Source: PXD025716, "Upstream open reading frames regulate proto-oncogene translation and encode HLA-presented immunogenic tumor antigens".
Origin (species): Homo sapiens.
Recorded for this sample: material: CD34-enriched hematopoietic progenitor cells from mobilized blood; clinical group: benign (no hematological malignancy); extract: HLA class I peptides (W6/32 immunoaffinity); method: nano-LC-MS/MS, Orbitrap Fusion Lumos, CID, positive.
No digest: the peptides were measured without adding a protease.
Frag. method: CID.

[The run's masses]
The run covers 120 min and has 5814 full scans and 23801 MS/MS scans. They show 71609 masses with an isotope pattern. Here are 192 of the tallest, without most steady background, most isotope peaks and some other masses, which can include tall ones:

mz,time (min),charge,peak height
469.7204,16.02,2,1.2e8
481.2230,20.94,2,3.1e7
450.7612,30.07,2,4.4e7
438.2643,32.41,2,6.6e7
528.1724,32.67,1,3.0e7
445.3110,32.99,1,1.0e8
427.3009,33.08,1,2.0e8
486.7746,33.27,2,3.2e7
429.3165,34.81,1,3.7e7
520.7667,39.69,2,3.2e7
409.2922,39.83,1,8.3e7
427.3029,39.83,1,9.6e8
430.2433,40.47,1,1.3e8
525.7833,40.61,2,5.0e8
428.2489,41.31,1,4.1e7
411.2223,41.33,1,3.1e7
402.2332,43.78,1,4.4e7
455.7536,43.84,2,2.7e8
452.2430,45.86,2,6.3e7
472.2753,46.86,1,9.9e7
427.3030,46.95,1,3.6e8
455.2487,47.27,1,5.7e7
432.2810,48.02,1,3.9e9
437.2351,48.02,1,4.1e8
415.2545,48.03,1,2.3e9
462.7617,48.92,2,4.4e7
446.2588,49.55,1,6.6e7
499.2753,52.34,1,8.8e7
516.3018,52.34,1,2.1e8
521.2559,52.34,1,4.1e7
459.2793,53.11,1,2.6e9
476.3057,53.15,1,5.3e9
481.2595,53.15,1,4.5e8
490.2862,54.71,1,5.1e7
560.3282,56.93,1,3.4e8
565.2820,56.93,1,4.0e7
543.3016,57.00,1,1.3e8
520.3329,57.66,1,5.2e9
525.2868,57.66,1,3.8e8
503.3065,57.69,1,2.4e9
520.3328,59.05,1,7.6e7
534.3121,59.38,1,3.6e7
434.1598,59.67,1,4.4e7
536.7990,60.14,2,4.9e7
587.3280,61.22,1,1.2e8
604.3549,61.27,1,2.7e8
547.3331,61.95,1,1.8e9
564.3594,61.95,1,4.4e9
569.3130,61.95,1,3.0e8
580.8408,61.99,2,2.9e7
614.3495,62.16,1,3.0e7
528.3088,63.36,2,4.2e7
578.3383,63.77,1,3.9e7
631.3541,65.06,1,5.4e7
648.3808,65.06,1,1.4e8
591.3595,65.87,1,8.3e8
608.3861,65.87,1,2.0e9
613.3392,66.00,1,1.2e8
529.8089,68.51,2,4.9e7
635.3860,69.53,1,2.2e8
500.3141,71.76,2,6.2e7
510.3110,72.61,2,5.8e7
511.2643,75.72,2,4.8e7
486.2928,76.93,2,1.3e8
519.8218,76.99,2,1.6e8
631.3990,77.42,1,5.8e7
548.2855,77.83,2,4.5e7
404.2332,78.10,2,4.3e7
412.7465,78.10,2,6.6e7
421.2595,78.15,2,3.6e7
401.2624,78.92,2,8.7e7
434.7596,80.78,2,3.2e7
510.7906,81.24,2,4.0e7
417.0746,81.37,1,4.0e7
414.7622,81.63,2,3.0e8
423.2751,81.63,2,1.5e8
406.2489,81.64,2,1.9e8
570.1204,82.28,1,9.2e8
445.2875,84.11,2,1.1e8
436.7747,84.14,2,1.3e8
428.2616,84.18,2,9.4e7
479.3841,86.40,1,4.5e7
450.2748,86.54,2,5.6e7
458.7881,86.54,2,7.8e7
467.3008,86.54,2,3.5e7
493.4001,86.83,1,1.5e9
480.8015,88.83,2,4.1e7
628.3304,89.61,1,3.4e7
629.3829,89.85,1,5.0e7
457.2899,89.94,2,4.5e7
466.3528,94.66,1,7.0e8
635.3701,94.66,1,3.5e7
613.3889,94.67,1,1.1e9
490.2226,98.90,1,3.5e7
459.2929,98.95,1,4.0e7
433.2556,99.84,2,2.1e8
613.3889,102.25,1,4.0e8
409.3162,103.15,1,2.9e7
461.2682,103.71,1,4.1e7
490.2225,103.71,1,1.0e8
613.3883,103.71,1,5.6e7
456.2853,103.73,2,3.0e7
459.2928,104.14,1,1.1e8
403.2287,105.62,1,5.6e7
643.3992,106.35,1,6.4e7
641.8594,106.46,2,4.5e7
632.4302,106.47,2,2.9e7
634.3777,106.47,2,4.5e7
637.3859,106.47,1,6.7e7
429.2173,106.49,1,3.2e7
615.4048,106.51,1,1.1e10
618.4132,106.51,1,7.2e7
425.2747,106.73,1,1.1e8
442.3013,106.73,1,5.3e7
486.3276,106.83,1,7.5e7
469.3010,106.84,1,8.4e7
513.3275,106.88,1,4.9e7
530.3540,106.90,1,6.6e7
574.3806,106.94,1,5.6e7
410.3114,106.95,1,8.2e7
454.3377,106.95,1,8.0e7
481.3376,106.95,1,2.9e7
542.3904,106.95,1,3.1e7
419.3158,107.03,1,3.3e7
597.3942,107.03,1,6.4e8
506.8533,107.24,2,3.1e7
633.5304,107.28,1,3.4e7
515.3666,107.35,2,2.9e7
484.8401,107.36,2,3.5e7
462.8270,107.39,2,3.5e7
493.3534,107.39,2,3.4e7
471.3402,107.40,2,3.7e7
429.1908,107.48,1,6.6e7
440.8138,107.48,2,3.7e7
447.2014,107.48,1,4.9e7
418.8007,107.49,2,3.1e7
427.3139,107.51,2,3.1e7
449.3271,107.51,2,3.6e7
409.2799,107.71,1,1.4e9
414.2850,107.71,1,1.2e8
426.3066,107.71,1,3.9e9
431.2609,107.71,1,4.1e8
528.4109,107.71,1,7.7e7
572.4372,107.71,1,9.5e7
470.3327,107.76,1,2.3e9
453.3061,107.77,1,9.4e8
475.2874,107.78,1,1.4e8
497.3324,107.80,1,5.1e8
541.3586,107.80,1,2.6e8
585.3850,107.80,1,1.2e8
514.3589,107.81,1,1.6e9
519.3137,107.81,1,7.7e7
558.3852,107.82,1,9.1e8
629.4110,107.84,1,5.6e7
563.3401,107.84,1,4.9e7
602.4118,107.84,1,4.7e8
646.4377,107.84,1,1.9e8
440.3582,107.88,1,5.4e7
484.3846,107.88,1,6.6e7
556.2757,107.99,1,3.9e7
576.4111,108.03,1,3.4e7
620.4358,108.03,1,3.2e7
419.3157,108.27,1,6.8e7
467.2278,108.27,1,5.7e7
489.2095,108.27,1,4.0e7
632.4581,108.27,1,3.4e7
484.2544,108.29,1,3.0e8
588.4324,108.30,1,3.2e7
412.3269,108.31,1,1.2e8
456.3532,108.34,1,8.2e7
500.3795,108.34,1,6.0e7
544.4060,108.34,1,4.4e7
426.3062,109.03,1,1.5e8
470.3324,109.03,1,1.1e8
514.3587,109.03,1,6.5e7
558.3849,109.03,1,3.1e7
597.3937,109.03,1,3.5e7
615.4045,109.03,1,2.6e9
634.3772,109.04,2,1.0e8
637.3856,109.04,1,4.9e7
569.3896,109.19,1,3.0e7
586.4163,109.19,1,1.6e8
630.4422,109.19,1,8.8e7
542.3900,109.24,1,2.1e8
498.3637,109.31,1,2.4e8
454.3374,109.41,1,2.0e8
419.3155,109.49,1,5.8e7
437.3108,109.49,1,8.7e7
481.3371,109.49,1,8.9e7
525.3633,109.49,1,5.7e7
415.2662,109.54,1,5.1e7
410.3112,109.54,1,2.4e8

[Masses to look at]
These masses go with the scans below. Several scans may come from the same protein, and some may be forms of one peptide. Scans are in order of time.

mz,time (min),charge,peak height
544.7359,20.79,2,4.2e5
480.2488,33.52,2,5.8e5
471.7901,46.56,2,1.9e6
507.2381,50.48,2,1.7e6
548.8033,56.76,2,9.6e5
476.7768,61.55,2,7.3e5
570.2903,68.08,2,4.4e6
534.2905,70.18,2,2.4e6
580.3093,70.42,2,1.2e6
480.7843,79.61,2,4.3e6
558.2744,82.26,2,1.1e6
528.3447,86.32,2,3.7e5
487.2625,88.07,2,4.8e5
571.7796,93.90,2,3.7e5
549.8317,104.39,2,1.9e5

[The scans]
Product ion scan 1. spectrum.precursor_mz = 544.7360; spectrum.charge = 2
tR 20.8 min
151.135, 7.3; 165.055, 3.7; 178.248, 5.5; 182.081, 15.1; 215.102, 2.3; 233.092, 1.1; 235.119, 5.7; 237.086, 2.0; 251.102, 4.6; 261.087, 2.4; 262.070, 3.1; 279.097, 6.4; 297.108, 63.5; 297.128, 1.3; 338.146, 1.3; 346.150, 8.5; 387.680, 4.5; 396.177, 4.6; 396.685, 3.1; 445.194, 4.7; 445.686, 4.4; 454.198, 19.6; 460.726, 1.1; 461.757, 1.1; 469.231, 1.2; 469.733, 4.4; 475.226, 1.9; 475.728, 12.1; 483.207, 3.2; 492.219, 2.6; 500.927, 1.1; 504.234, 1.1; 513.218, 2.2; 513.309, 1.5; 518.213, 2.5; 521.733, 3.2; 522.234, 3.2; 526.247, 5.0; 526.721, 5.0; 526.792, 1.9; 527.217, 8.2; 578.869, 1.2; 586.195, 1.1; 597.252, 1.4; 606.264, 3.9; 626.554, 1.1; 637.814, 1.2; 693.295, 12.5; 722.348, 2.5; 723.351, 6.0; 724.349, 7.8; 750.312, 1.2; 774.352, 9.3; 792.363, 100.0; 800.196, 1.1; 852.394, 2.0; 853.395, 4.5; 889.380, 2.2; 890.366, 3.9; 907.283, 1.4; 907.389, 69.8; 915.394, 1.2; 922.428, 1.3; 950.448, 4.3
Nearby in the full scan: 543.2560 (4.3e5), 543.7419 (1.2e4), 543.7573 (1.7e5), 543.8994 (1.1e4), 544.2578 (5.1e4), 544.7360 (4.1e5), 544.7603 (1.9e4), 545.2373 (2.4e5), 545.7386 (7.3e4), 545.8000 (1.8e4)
Top hit: HPEQNSVDY
P(correct): 0.99
Other candidates: n/a
Interpreted peaks: 182.081 (y(1)), 215.102 (internal-VD), 235.119 (b(2)), 279.097 (y(2)-H2O), 297.108 (y(2)), 338.146 (b(6)-H2O++), 346.150 (b(3)-H2O), 387.680 (b(7)-H2O++), 396.177 (y(3)), 396.685 (b(7)++), 445.194 (b(8)-H2O++), 445.686 (b(8)-NH3++), 454.198 (b(8)++), 483.207 (y(4)), 492.219 (b(4)), 597.252 (y(5)), 606.264 (b(5)), 693.295 (b(6)), 774.352 (b(7)-H2O), 792.363 (b(7)), 889.380 (b(8)-H2O), 890.366 (b(8)-NH3), 907.389 (b(8))

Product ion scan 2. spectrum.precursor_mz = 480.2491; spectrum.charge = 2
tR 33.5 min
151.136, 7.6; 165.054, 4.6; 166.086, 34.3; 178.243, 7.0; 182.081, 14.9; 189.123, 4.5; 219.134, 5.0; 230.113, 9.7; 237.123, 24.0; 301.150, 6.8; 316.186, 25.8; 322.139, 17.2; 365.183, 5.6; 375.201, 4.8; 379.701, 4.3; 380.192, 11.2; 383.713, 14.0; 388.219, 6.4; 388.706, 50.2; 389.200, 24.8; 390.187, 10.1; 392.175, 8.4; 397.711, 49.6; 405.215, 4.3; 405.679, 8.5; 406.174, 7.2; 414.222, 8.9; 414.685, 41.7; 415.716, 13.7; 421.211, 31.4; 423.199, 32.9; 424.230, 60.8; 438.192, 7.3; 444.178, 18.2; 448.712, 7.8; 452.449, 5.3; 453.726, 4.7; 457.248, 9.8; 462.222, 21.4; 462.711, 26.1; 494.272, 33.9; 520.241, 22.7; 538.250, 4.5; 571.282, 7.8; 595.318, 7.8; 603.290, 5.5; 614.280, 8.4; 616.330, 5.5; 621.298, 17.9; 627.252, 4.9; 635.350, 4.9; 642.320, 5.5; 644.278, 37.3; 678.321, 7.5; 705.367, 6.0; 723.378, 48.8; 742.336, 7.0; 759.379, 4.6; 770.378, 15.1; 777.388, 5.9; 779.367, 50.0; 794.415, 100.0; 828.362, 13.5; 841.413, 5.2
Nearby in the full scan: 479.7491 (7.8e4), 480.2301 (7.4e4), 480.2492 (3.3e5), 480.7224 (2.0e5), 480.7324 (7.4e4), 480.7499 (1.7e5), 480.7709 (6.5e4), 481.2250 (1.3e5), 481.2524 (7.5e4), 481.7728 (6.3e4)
Top hit: TVHGVTQAF
P(correct): 0.99
Other candidates: n/a
Interpreted peaks: 166.086 (y(1)), 230.113 (internal-TQ), 237.123 (y(2)), 301.150 (internal-TQA), 365.183 (y(3)), 380.192 (y(7)++), 388.706 (b(8)-H2O++), 389.200 (b(8)-NH3++), 397.711 (b(8)++), 421.211 (y(8)-NH3++), 494.272 (b(5)), 595.318 (b(6)), 705.367 (b(7)-H2O), 723.378 (b(7)), 759.379 (y(7)), 777.388 (b(8)-NH3), 794.415 (b(8)), 841.413 (y(8)-NH3)
Probably mixed in: HGIDPTGTY/2 at m/z 480.72, with 182.081 (y(1)), 423.199 (b(4)), 538.250 (y(5)), 621.298 (b(6)), 678.321 (b(7)), 779.367 (b(8))

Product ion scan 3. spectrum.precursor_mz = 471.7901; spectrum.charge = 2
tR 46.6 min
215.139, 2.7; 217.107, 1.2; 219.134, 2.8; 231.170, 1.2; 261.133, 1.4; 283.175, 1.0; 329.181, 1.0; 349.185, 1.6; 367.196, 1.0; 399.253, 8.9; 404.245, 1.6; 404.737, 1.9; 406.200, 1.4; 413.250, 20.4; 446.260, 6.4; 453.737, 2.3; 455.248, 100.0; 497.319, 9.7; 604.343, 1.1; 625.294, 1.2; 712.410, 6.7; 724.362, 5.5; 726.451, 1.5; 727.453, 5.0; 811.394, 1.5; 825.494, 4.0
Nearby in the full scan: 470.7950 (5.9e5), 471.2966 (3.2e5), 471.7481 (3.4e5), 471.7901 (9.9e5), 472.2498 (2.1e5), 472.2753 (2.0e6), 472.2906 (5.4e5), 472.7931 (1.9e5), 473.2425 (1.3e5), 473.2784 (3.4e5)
Top hit: NRLISQIV
P(correct): 0.80
Other candidates: LVRQSQLV (confidence 0.10)
Interpreted peaks, taking the likeliest candidate: 231.170 (y(2)), 329.181 (internal-ISQ), 404.245 (b(7)-H2O++), 404.737 (b(7)-NH3++), 413.250 (b(7)++), 446.260 (y(4)), 497.319 (b(4)), 712.410 (b(6)), 825.494 (b(7))

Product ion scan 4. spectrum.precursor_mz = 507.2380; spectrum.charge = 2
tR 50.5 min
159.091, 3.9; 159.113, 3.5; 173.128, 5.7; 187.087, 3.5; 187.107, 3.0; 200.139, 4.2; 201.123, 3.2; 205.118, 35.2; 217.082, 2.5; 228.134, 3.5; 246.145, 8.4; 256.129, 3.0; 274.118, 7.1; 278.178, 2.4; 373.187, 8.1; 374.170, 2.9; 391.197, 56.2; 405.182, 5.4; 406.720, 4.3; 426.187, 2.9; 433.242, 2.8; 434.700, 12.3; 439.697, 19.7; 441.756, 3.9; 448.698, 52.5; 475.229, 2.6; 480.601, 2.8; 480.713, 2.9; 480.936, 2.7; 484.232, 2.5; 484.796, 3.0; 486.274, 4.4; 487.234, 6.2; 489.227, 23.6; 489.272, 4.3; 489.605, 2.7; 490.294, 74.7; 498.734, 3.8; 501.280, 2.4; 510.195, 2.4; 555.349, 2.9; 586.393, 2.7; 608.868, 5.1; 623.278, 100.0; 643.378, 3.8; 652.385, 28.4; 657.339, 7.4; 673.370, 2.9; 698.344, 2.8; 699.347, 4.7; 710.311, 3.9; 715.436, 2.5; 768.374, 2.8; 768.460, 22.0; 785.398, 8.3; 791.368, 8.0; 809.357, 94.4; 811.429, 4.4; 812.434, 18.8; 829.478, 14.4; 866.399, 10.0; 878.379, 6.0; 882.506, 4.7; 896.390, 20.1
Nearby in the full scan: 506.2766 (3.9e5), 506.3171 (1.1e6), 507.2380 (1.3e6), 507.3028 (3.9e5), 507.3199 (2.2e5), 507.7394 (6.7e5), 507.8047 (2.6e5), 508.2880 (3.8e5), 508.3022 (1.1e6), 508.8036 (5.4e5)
Top hit: AHDDAIWSV
P(correct): 0.99
Other candidates: n/a
Interpreted peaks: 159.091 (imm W), 187.107 (y(2)-H2O), 205.118 (y(2)), 274.118 (internal-WS), 373.187 (y(3)-H2O), 391.197 (y(3)), 405.182 (b(7)++), 439.697 (b(8)-H2O++), 448.698 (b(8)++), 486.274 (y(4)-H2O), 510.195 (b(5)), 623.278 (b(6)), 809.357 (b(7)), 878.379 (b(8)-H2O), 896.390 (b(8))
Probably mixed in: ALNEKLVNL/2 at m/z 507.30, with 246.145 (y(2)), 586.393 (y(5)), 715.436 (y(6)), 768.460 (b(7)), 829.478 (y(7)), 882.506 (b(8))

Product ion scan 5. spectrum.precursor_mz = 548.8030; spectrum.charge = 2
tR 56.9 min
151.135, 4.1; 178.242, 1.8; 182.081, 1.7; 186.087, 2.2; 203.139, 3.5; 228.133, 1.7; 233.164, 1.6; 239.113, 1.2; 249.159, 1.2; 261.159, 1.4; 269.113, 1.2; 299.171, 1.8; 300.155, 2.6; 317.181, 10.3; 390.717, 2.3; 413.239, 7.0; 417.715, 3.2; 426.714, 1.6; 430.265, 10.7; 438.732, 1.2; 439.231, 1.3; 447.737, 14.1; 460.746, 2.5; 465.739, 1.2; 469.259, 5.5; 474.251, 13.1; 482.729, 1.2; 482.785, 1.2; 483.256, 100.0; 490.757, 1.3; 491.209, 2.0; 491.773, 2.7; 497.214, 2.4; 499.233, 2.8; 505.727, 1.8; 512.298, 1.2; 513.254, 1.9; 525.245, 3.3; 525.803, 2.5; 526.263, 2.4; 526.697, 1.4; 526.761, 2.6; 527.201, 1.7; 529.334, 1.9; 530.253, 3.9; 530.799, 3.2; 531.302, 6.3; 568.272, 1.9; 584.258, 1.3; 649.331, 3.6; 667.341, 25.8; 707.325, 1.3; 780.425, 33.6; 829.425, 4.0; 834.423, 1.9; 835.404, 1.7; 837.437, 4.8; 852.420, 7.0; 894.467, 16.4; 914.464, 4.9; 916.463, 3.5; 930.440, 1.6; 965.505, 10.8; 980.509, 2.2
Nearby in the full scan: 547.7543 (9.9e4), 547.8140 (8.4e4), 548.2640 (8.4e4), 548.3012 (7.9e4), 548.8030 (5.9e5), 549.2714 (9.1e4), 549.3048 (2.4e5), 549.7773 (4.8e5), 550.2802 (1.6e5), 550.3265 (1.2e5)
Top hit: THIDTVINAL
P(correct): 0.99
Other candidates: n/a
Interpreted peaks: 186.087 (internal-NA), 203.139 (y(2)), 228.133 (internal-IN), 239.113 (b(2)), 299.171 (y(3)-H2O), 300.155 (y(3)-NH3), 317.181 (y(3)), 390.717 (b(7)++), 413.239 (y(4)-NH3), 430.265 (y(4)), 438.732 (b(8)-H2O++), 439.231 (b(8)-H2O++ iso1), 447.737 (b(8)++), 474.251 (b(9)-H2O++), 483.256 (b(9)++), 529.334 (y(5)), 568.272 (b(5)), 649.331 (b(6)-H2O), 667.341 (b(6)), 780.425 (b(7)), 894.467 (b(8)), 965.505 (b(9))

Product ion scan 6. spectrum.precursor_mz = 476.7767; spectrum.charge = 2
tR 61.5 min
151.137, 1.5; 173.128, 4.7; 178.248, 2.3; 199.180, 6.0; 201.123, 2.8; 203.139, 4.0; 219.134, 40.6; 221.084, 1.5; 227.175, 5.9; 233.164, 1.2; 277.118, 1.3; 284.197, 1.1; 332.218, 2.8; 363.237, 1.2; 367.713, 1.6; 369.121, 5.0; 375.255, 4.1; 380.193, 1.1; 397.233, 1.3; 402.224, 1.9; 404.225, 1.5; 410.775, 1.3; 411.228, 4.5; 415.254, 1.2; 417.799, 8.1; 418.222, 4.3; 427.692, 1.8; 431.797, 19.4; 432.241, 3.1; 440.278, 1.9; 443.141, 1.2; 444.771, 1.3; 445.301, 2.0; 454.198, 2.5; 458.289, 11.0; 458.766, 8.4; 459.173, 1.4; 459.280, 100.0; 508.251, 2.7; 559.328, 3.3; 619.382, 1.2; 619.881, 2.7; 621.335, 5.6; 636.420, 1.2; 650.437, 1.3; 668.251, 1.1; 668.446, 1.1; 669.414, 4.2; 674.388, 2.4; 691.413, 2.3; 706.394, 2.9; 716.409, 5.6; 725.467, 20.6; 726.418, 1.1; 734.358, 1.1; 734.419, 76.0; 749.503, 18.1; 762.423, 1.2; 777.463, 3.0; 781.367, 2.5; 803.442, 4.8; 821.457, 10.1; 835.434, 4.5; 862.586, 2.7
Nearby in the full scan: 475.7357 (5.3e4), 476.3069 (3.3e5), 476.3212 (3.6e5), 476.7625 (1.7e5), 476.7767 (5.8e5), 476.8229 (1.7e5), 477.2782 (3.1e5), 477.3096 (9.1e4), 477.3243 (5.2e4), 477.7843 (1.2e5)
Top hit: EHLQLISL
P(correct): 0.98
Other candidates: n/a
Interpreted peaks: 201.123 (y(2)-H2O), 219.134 (y(2)), 332.218 (y(3)), 367.713 (b(6)++), 380.193 (b(3)), 402.224 (b(7)-H2O++), 411.228 (b(7)++), 445.301 (y(4)), 508.251 (b(4)), 621.335 (b(5)), 669.414 (y(6)-NH3), 716.409 (b(6)-H2O), 734.419 (b(6)), 803.442 (b(7)-H2O), 821.457 (b(7))
Probably mixed in: LLGPRLVLA/2 at m/z 476.32, with 203.139 (y(2)), 227.175 (b(2)), 284.197 (b(3)), 650.437 (b(6)), 668.446 (y(6)), 725.467 (y(7)), 749.503 (b(7)), 862.586 (b(8))

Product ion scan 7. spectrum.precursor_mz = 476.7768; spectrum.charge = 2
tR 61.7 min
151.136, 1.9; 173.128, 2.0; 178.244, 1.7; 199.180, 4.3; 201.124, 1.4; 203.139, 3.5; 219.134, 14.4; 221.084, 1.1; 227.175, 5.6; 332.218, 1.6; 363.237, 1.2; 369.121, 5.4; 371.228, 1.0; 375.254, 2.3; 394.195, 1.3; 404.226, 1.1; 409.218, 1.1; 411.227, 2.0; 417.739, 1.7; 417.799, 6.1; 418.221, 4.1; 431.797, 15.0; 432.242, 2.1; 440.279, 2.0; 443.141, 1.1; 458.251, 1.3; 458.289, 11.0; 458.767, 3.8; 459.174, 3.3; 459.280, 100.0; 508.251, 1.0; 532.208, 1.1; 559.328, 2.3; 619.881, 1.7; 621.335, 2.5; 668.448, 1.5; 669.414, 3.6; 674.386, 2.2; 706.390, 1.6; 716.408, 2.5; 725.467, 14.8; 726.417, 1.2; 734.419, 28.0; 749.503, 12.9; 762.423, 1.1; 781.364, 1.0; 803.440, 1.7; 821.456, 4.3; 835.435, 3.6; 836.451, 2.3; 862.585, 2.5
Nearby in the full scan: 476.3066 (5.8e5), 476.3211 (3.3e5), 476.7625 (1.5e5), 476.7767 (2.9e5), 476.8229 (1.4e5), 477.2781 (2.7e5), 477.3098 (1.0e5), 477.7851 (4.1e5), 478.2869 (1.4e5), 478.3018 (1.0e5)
The same precursor as scan 6 and at about the same time. Recurring here: scan 6's b(4), b(5), b(6), b(7), b(7)++, y(2) and y(3).
Top hit: EHLQLISL
P(correct): 0.95
Other candidates: n/a
Interpreted peaks: 201.124 (y(2)-H2O), 219.134 (y(2)), 332.218 (y(3)), 411.227 (b(7)++), 508.251 (b(4)), 621.335 (b(5)), 669.414 (y(6)-NH3), 716.408 (b(6)-H2O), 734.419 (b(6)), 803.440 (b(7)-H2O), 821.456 (b(7))
Probably mixed in: LLGPRLVLA/2 at m/z 476.32, with 203.139 (y(2)), 227.175 (b(2)), 668.448 (y(6)), 725.467 (y(7)), 749.503 (b(7)), 862.585 (b(8))

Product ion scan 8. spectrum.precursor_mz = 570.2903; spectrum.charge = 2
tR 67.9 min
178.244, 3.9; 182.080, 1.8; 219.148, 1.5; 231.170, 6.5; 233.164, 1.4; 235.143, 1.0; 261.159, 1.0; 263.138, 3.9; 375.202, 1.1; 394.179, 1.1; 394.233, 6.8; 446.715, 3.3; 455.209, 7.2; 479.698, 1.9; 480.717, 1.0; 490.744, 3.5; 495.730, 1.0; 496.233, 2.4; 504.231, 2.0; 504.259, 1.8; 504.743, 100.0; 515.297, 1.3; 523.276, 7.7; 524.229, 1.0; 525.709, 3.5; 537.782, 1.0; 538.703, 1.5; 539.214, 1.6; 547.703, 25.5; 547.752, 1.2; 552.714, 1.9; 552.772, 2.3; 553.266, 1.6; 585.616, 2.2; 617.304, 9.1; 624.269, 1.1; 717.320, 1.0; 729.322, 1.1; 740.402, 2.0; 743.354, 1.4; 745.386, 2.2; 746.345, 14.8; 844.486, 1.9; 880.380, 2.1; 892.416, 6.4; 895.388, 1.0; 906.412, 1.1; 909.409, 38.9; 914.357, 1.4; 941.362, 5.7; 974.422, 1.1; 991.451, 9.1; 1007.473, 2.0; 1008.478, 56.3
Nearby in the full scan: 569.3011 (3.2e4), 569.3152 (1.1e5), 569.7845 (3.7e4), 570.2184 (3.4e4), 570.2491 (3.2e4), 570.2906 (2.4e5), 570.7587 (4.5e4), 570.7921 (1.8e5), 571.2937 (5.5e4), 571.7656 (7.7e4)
Top hit: FLNNQEYVL
P(correct): 0.99
Other candidates: n/a
Interpreted peaks: 231.170 (y(2)), 233.164 (a(2)), 235.143 (internal-YV-CO), 261.159 (b(2)), 263.138 (internal-YV), 375.202 (b(3)), 394.233 (y(3)), 523.276 (y(4)), 617.304 (b(5)), 729.322 (b(6)-NH3), 746.345 (b(6)), 909.409 (b(7)), 991.451 (b(8)-NH3), 1008.478 (b(8))

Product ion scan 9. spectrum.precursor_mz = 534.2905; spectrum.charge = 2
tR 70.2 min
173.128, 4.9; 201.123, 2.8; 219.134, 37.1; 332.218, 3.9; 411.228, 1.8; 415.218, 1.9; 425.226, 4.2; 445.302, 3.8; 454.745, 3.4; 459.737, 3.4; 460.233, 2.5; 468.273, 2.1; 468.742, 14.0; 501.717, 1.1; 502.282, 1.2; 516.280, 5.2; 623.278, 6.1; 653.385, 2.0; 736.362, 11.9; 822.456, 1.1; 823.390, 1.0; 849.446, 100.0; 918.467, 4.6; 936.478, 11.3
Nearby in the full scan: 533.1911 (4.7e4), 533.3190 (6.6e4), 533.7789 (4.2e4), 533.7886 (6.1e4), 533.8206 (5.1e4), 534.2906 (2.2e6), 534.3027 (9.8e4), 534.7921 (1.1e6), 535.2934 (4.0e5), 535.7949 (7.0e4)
Against scan 7, this peptide measures about 115.03 Da heavier. Recurring here: scan 7's y(2) and y(3). Moved by the same mass, divided by the ion's charge: that scan's b(4) to 623.278 (b(5) here), b(5) to 736.362 (b(6) here), b(6) to 849.446 (b(7) here), b(7) to 936.478 (b(8) here), b(7)++ to 468.742 (b(8)++ here).
Top hit: DEHLQLISL
P(correct): 0.99
Other candidates: n/a
Interpreted peaks: 201.123 (y(2)-H2O), 219.134 (y(2)), 332.218 (y(3)), 425.226 (b(7)++), 445.302 (y(4)), 459.737 (b(8)-H2O++), 460.233 (b(8)-NH3++), 468.742 (b(8)++), 623.278 (b(5)), 736.362 (b(6)), 849.446 (b(7)), 918.467 (b(8)-H2O), 936.478 (b(8))

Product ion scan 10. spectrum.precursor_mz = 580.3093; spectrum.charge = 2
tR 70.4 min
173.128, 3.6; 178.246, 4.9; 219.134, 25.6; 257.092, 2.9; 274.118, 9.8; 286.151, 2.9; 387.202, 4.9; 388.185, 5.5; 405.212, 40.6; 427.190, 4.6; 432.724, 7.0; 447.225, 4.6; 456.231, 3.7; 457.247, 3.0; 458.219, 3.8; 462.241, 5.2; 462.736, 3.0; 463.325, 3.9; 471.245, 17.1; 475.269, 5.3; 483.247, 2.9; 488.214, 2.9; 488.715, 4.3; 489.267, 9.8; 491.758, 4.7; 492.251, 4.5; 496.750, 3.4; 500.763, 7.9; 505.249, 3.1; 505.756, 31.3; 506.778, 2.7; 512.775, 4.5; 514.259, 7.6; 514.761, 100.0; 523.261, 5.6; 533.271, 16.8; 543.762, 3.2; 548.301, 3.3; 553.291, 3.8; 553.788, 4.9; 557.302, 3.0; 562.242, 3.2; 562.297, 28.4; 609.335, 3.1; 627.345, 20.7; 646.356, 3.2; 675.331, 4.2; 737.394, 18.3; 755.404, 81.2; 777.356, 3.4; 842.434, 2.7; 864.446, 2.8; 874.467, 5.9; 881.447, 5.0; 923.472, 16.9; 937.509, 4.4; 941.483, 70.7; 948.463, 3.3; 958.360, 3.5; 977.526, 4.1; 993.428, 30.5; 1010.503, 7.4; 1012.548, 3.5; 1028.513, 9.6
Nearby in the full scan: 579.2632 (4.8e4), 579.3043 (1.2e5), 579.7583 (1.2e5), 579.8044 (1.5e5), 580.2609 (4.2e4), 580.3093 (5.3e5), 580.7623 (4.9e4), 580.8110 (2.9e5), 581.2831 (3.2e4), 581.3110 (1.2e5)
Top hit: ERLDLQWSL
P(correct): 0.99
Other candidates: n/a
Interpreted peaks: 219.134 (y(2)), 274.118 (internal-WS), 286.151 (b(2)), 387.202 (y(3)-H2O), 405.212 (y(3)), 462.241 (b(7)-H2O++), 462.736 (b(7)-NH3++), 471.245 (b(7)++), 505.756 (b(8)-H2O++), 506.778 (y(8)-H2O++), 514.259 (b(4)), 514.761 (b(8)++), 533.271 (y(4)), 609.335 (b(5)-H2O), 627.345 (b(5)), 646.356 (y(5)), 737.394 (b(6)-H2O), 755.404 (b(6)), 874.467 (y(7)), 923.472 (b(7)-H2O), 941.483 (b(7)), 1010.503 (b(8)-H2O), 1012.548 (y(8)-H2O), 1028.513 (b(8))

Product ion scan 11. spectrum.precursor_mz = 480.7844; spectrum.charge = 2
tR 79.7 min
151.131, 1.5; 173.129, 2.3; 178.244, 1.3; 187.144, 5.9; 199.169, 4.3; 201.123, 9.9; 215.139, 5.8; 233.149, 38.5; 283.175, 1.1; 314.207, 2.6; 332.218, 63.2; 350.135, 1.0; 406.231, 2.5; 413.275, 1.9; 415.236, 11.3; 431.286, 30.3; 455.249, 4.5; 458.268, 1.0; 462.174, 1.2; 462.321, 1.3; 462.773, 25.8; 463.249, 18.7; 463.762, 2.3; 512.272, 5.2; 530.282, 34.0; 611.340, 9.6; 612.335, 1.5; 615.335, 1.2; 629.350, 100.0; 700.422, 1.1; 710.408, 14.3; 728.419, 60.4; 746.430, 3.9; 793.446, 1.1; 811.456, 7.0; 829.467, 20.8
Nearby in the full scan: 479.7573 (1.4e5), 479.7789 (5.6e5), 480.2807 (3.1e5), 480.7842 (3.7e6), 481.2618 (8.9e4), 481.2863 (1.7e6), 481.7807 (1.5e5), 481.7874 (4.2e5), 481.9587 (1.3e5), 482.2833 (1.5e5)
Top hit: TLSDIVVTL
P(correct): 0.99
Other candidates: n/a
Interpreted peaks: 173.129 (internal-LS-CO), 187.144 (a(2)), 201.123 (internal-LS), 215.139 (b(2)), 233.149 (y(2)), 314.207 (y(3)-H2O), 332.218 (y(3)), 413.275 (y(4)-H2O), 431.286 (y(4)), 512.272 (b(5)-H2O), 530.282 (b(5)), 611.340 (b(6)-H2O), 629.350 (b(6)), 700.422 (a(7)), 710.408 (b(7)-H2O), 728.419 (b(7)), 746.430 (y(7)), 811.456 (b(8)-H2O), 829.467 (b(8))

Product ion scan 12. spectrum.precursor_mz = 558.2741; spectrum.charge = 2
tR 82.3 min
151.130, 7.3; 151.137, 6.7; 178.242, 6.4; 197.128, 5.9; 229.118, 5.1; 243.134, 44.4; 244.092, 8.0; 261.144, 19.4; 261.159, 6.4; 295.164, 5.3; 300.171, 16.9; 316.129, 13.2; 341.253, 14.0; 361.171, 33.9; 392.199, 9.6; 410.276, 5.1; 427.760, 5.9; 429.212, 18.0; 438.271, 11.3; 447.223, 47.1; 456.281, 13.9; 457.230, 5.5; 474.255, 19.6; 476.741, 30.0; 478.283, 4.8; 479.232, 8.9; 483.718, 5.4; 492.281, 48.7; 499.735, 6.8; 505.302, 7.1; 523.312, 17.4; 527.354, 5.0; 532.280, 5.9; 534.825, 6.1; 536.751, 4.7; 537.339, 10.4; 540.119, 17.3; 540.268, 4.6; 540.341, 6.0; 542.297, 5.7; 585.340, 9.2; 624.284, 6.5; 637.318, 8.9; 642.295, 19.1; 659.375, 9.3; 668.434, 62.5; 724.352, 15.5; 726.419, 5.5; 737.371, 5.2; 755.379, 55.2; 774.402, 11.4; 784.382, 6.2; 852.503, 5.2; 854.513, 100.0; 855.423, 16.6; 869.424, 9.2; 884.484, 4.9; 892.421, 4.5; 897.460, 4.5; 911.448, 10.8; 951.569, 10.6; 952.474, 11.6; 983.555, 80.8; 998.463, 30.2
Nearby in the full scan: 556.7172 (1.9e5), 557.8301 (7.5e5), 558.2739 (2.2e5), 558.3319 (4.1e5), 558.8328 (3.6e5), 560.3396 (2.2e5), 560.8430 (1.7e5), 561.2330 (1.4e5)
Top hit: FLMSYLNEV
P(correct): 0.99
Other candidates: n/a
Interpreted peaks: 229.118 (y(2)-H2O), 261.159 (b(2)), 361.171 (y(3)), 392.199 (b(3)), 457.230 (y(4)-NH3), 474.255 (y(4)), 479.232 (b(4)), 624.284 (b(5)-H2O), 637.318 (y(5)), 642.295 (b(5)), 724.352 (y(6)), 737.371 (b(6)-H2O), 755.379 (b(6)), 869.424 (b(7)), 998.463 (b(8))
Probably mixed in: KVLDVLWEL/2 at m/z 557.83, with 261.144 (y(2)), 341.253 (b(3)), 447.223 (y(3)), 456.281 (b(4)), 659.375 (y(5)), 668.434 (b(6)), 774.402 (y(6)), 854.513 (b(7)), 983.555 (b(8))

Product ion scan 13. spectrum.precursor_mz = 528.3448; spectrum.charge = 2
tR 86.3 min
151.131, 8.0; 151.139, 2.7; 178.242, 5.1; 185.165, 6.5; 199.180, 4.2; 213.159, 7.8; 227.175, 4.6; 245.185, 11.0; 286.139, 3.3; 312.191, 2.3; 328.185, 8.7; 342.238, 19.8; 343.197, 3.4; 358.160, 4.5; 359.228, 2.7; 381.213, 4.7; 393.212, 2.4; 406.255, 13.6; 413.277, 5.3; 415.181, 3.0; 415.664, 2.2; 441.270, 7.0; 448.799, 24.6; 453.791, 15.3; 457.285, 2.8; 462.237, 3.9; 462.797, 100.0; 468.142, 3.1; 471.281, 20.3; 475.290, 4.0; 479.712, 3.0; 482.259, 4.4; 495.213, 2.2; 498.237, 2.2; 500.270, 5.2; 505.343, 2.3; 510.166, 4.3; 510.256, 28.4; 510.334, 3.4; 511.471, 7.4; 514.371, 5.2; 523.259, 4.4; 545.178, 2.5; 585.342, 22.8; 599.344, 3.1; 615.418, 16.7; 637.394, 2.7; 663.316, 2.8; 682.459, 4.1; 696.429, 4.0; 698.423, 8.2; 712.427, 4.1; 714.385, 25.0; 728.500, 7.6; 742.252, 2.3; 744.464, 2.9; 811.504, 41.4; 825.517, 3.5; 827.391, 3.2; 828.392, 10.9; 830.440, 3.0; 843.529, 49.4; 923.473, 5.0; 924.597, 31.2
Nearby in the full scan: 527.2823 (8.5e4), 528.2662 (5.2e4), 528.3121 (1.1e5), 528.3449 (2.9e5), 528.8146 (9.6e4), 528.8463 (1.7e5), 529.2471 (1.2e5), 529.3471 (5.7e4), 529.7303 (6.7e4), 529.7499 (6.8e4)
Top hit: VLDITRLLL
P(correct): 0.99
Other candidates: n/a
Interpreted peaks: 185.165 (a(2)), 213.159 (b(2)), 227.175 (y(2)-H2O), 245.185 (y(2)), 328.185 (b(3)), 406.255 (b(7)++), 413.277 (a(4)), 441.270 (b(4)), 453.791 (b(8)-H2O++), 462.797 (b(8)++), 514.371 (y(4)), 615.418 (y(5)), 698.423 (b(6)), 728.500 (y(6)), 811.504 (b(7)), 825.517 (y(7)-H2O), 843.529 (y(7))

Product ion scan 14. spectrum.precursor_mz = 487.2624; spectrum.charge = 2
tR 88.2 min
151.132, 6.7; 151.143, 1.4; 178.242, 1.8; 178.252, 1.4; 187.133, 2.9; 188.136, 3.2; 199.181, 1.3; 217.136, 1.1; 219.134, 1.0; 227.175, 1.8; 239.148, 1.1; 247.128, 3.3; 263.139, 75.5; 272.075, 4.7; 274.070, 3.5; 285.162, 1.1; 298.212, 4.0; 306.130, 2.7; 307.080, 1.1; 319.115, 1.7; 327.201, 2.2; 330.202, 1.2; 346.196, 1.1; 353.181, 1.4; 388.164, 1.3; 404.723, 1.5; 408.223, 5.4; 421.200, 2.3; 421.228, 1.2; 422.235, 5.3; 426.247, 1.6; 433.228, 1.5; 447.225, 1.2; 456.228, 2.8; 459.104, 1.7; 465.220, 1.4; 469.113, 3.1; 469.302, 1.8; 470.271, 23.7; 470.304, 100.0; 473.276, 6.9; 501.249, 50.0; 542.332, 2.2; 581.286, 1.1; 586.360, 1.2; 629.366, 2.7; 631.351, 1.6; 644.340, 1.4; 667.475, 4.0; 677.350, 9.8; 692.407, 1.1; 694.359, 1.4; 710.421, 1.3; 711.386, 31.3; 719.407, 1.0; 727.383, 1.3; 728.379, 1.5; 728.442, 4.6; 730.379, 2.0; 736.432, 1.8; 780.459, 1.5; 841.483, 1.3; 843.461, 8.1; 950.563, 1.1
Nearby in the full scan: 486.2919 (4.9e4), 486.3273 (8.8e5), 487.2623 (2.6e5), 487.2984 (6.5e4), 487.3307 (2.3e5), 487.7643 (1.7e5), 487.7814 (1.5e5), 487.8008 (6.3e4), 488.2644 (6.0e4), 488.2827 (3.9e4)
Top hit: AAMNIPIPF
P(correct): 0.90
Other candidates: n/a
Interpreted peaks: 263.139 (y(2)), 388.164 (b(4)), 456.228 (internal-MNIP), 473.276 (y(4)), 501.249 (b(5)), 586.360 (y(5)), 694.359 (b(7)-NH3), 711.386 (b(7))
Probably mixed in: ILAPFSVDL/2 at m/z 487.78, with 227.175 (b(2)), 247.128 (y(2)), 298.212 (b(3)), 346.196 (y(3)), 433.228 (y(4)), 542.332 (b(5)), 629.366 (b(6)), 677.350 (y(6)), 843.461 (b(8))

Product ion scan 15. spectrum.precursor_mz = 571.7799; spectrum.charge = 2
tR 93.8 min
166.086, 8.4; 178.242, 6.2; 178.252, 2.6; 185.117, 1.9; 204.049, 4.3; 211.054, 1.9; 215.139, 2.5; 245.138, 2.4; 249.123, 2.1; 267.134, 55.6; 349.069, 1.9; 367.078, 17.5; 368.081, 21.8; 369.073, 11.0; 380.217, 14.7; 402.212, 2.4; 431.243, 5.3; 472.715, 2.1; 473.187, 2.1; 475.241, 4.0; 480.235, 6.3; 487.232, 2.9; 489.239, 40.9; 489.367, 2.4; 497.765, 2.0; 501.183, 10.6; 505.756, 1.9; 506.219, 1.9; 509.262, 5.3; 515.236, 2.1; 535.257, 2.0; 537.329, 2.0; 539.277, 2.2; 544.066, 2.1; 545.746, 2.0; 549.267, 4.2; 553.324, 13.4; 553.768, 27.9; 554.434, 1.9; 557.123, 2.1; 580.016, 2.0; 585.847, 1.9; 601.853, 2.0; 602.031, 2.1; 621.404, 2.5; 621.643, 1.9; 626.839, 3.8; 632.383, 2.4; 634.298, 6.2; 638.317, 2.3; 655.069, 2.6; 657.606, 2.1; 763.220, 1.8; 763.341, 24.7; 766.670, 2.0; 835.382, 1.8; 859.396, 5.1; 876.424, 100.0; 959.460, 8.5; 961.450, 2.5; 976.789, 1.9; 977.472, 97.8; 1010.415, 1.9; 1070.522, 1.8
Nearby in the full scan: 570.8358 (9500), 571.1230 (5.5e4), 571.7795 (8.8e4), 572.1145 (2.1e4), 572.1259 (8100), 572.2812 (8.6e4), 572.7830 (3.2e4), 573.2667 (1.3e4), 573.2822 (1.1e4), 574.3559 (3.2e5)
Top hit: NPFQFEITF
P(correct): 0.99
Other candidates: n/a
Interpreted peaks: 166.086 (y(1)), 215.139 (internal-IT), 249.123 (y(2)-H2O), 267.134 (y(2)), 380.217 (y(3)), 487.232 (b(4)), 509.262 (y(4)), 634.298 (b(5)), 638.317 (y(5)-H2O), 763.341 (b(6)), 859.396 (b(7)-NH3), 876.424 (b(7)), 959.460 (b(8)-H2O), 977.472 (b(8))

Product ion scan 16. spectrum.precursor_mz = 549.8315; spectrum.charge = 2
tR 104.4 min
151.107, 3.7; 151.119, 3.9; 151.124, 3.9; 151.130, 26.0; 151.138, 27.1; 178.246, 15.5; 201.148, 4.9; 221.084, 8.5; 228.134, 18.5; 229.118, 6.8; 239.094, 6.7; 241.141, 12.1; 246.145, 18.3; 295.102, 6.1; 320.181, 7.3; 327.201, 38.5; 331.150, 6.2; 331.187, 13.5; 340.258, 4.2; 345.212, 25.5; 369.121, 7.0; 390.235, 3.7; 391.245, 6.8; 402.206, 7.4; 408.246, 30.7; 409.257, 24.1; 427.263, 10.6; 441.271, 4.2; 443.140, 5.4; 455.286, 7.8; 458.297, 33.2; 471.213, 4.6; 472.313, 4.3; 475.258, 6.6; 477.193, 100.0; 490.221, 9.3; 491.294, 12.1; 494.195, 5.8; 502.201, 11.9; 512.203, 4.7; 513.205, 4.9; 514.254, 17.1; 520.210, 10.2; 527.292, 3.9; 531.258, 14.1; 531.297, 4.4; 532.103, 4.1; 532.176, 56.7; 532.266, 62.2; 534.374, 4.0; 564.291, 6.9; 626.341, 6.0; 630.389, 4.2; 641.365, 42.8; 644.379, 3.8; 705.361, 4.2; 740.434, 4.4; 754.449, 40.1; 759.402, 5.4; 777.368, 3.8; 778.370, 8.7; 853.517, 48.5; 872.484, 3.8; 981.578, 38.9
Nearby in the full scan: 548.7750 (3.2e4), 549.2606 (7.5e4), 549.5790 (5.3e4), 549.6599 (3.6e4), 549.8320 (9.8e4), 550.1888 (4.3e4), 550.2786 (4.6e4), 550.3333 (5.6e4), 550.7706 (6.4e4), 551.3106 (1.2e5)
Top hit: ILIDWLVQV
P(correct): 0.99
Other candidates: n/a
Interpreted peaks: 228.134 (y(2)-H2O), 229.118 (y(2)-NH3), 246.145 (y(2)), 327.201 (y(3)-H2O), 340.258 (b(3)), 345.212 (y(3)), 441.271 (y(4)-NH3), 455.286 (b(4)), 458.297 (y(4)), 641.365 (b(5)), 644.379 (y(5)), 754.449 (b(6)), 759.402 (y(6)), 853.517 (b(7)), 872.484 (y(7)), 981.578 (b(8))

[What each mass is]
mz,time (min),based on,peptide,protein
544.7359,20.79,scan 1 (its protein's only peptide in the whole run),HPEQNSVDY,TFEC (rests on one peptide)
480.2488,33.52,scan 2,TVHGVTQAF,REX1BD
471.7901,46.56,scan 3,NRLISQIV (uncertain),"TUBA1B (or a close relative), if the peptide is right"
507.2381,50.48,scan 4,AHDDAIWSV,SKIC8
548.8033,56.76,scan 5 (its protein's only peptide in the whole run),THIDTVINAL,AP2A1 (rests on one peptide)
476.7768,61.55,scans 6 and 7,EHLQLISL,RFC4
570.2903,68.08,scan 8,FLNNQEYVL,SPTBN1
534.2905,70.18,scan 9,DEHLQLISL,RFC4
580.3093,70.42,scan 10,ERLDLQWSL,SKIC8
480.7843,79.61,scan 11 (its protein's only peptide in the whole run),TLSDIVVTL,TAF8 (rests on one peptide)
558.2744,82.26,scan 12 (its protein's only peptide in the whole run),FLMSYLNEV,TGFBRAP1 (rests on one peptide)
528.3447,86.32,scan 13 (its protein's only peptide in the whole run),VLDITRLLL,PPIP5K1 (rests on one peptide)
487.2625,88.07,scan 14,AAMNIPIPF,UPF1
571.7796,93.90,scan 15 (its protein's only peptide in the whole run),NPFQFEITF,ASF1A (rests on one peptide)
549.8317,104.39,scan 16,ILIDWLVQV,CCNB1

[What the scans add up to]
- Scans 4 and 10: 2 peptides of Superkiller complex protein 8 (SKIC8, Q9GZS3). These scans cover residues 14-22 and 52-60 of its 305 residues.
- Scans 6, 7 and 9: 2 peptides of Replication factor C subunit 4 (RFC4, P35249). These scans cover residues 343-351 of its 363 residues.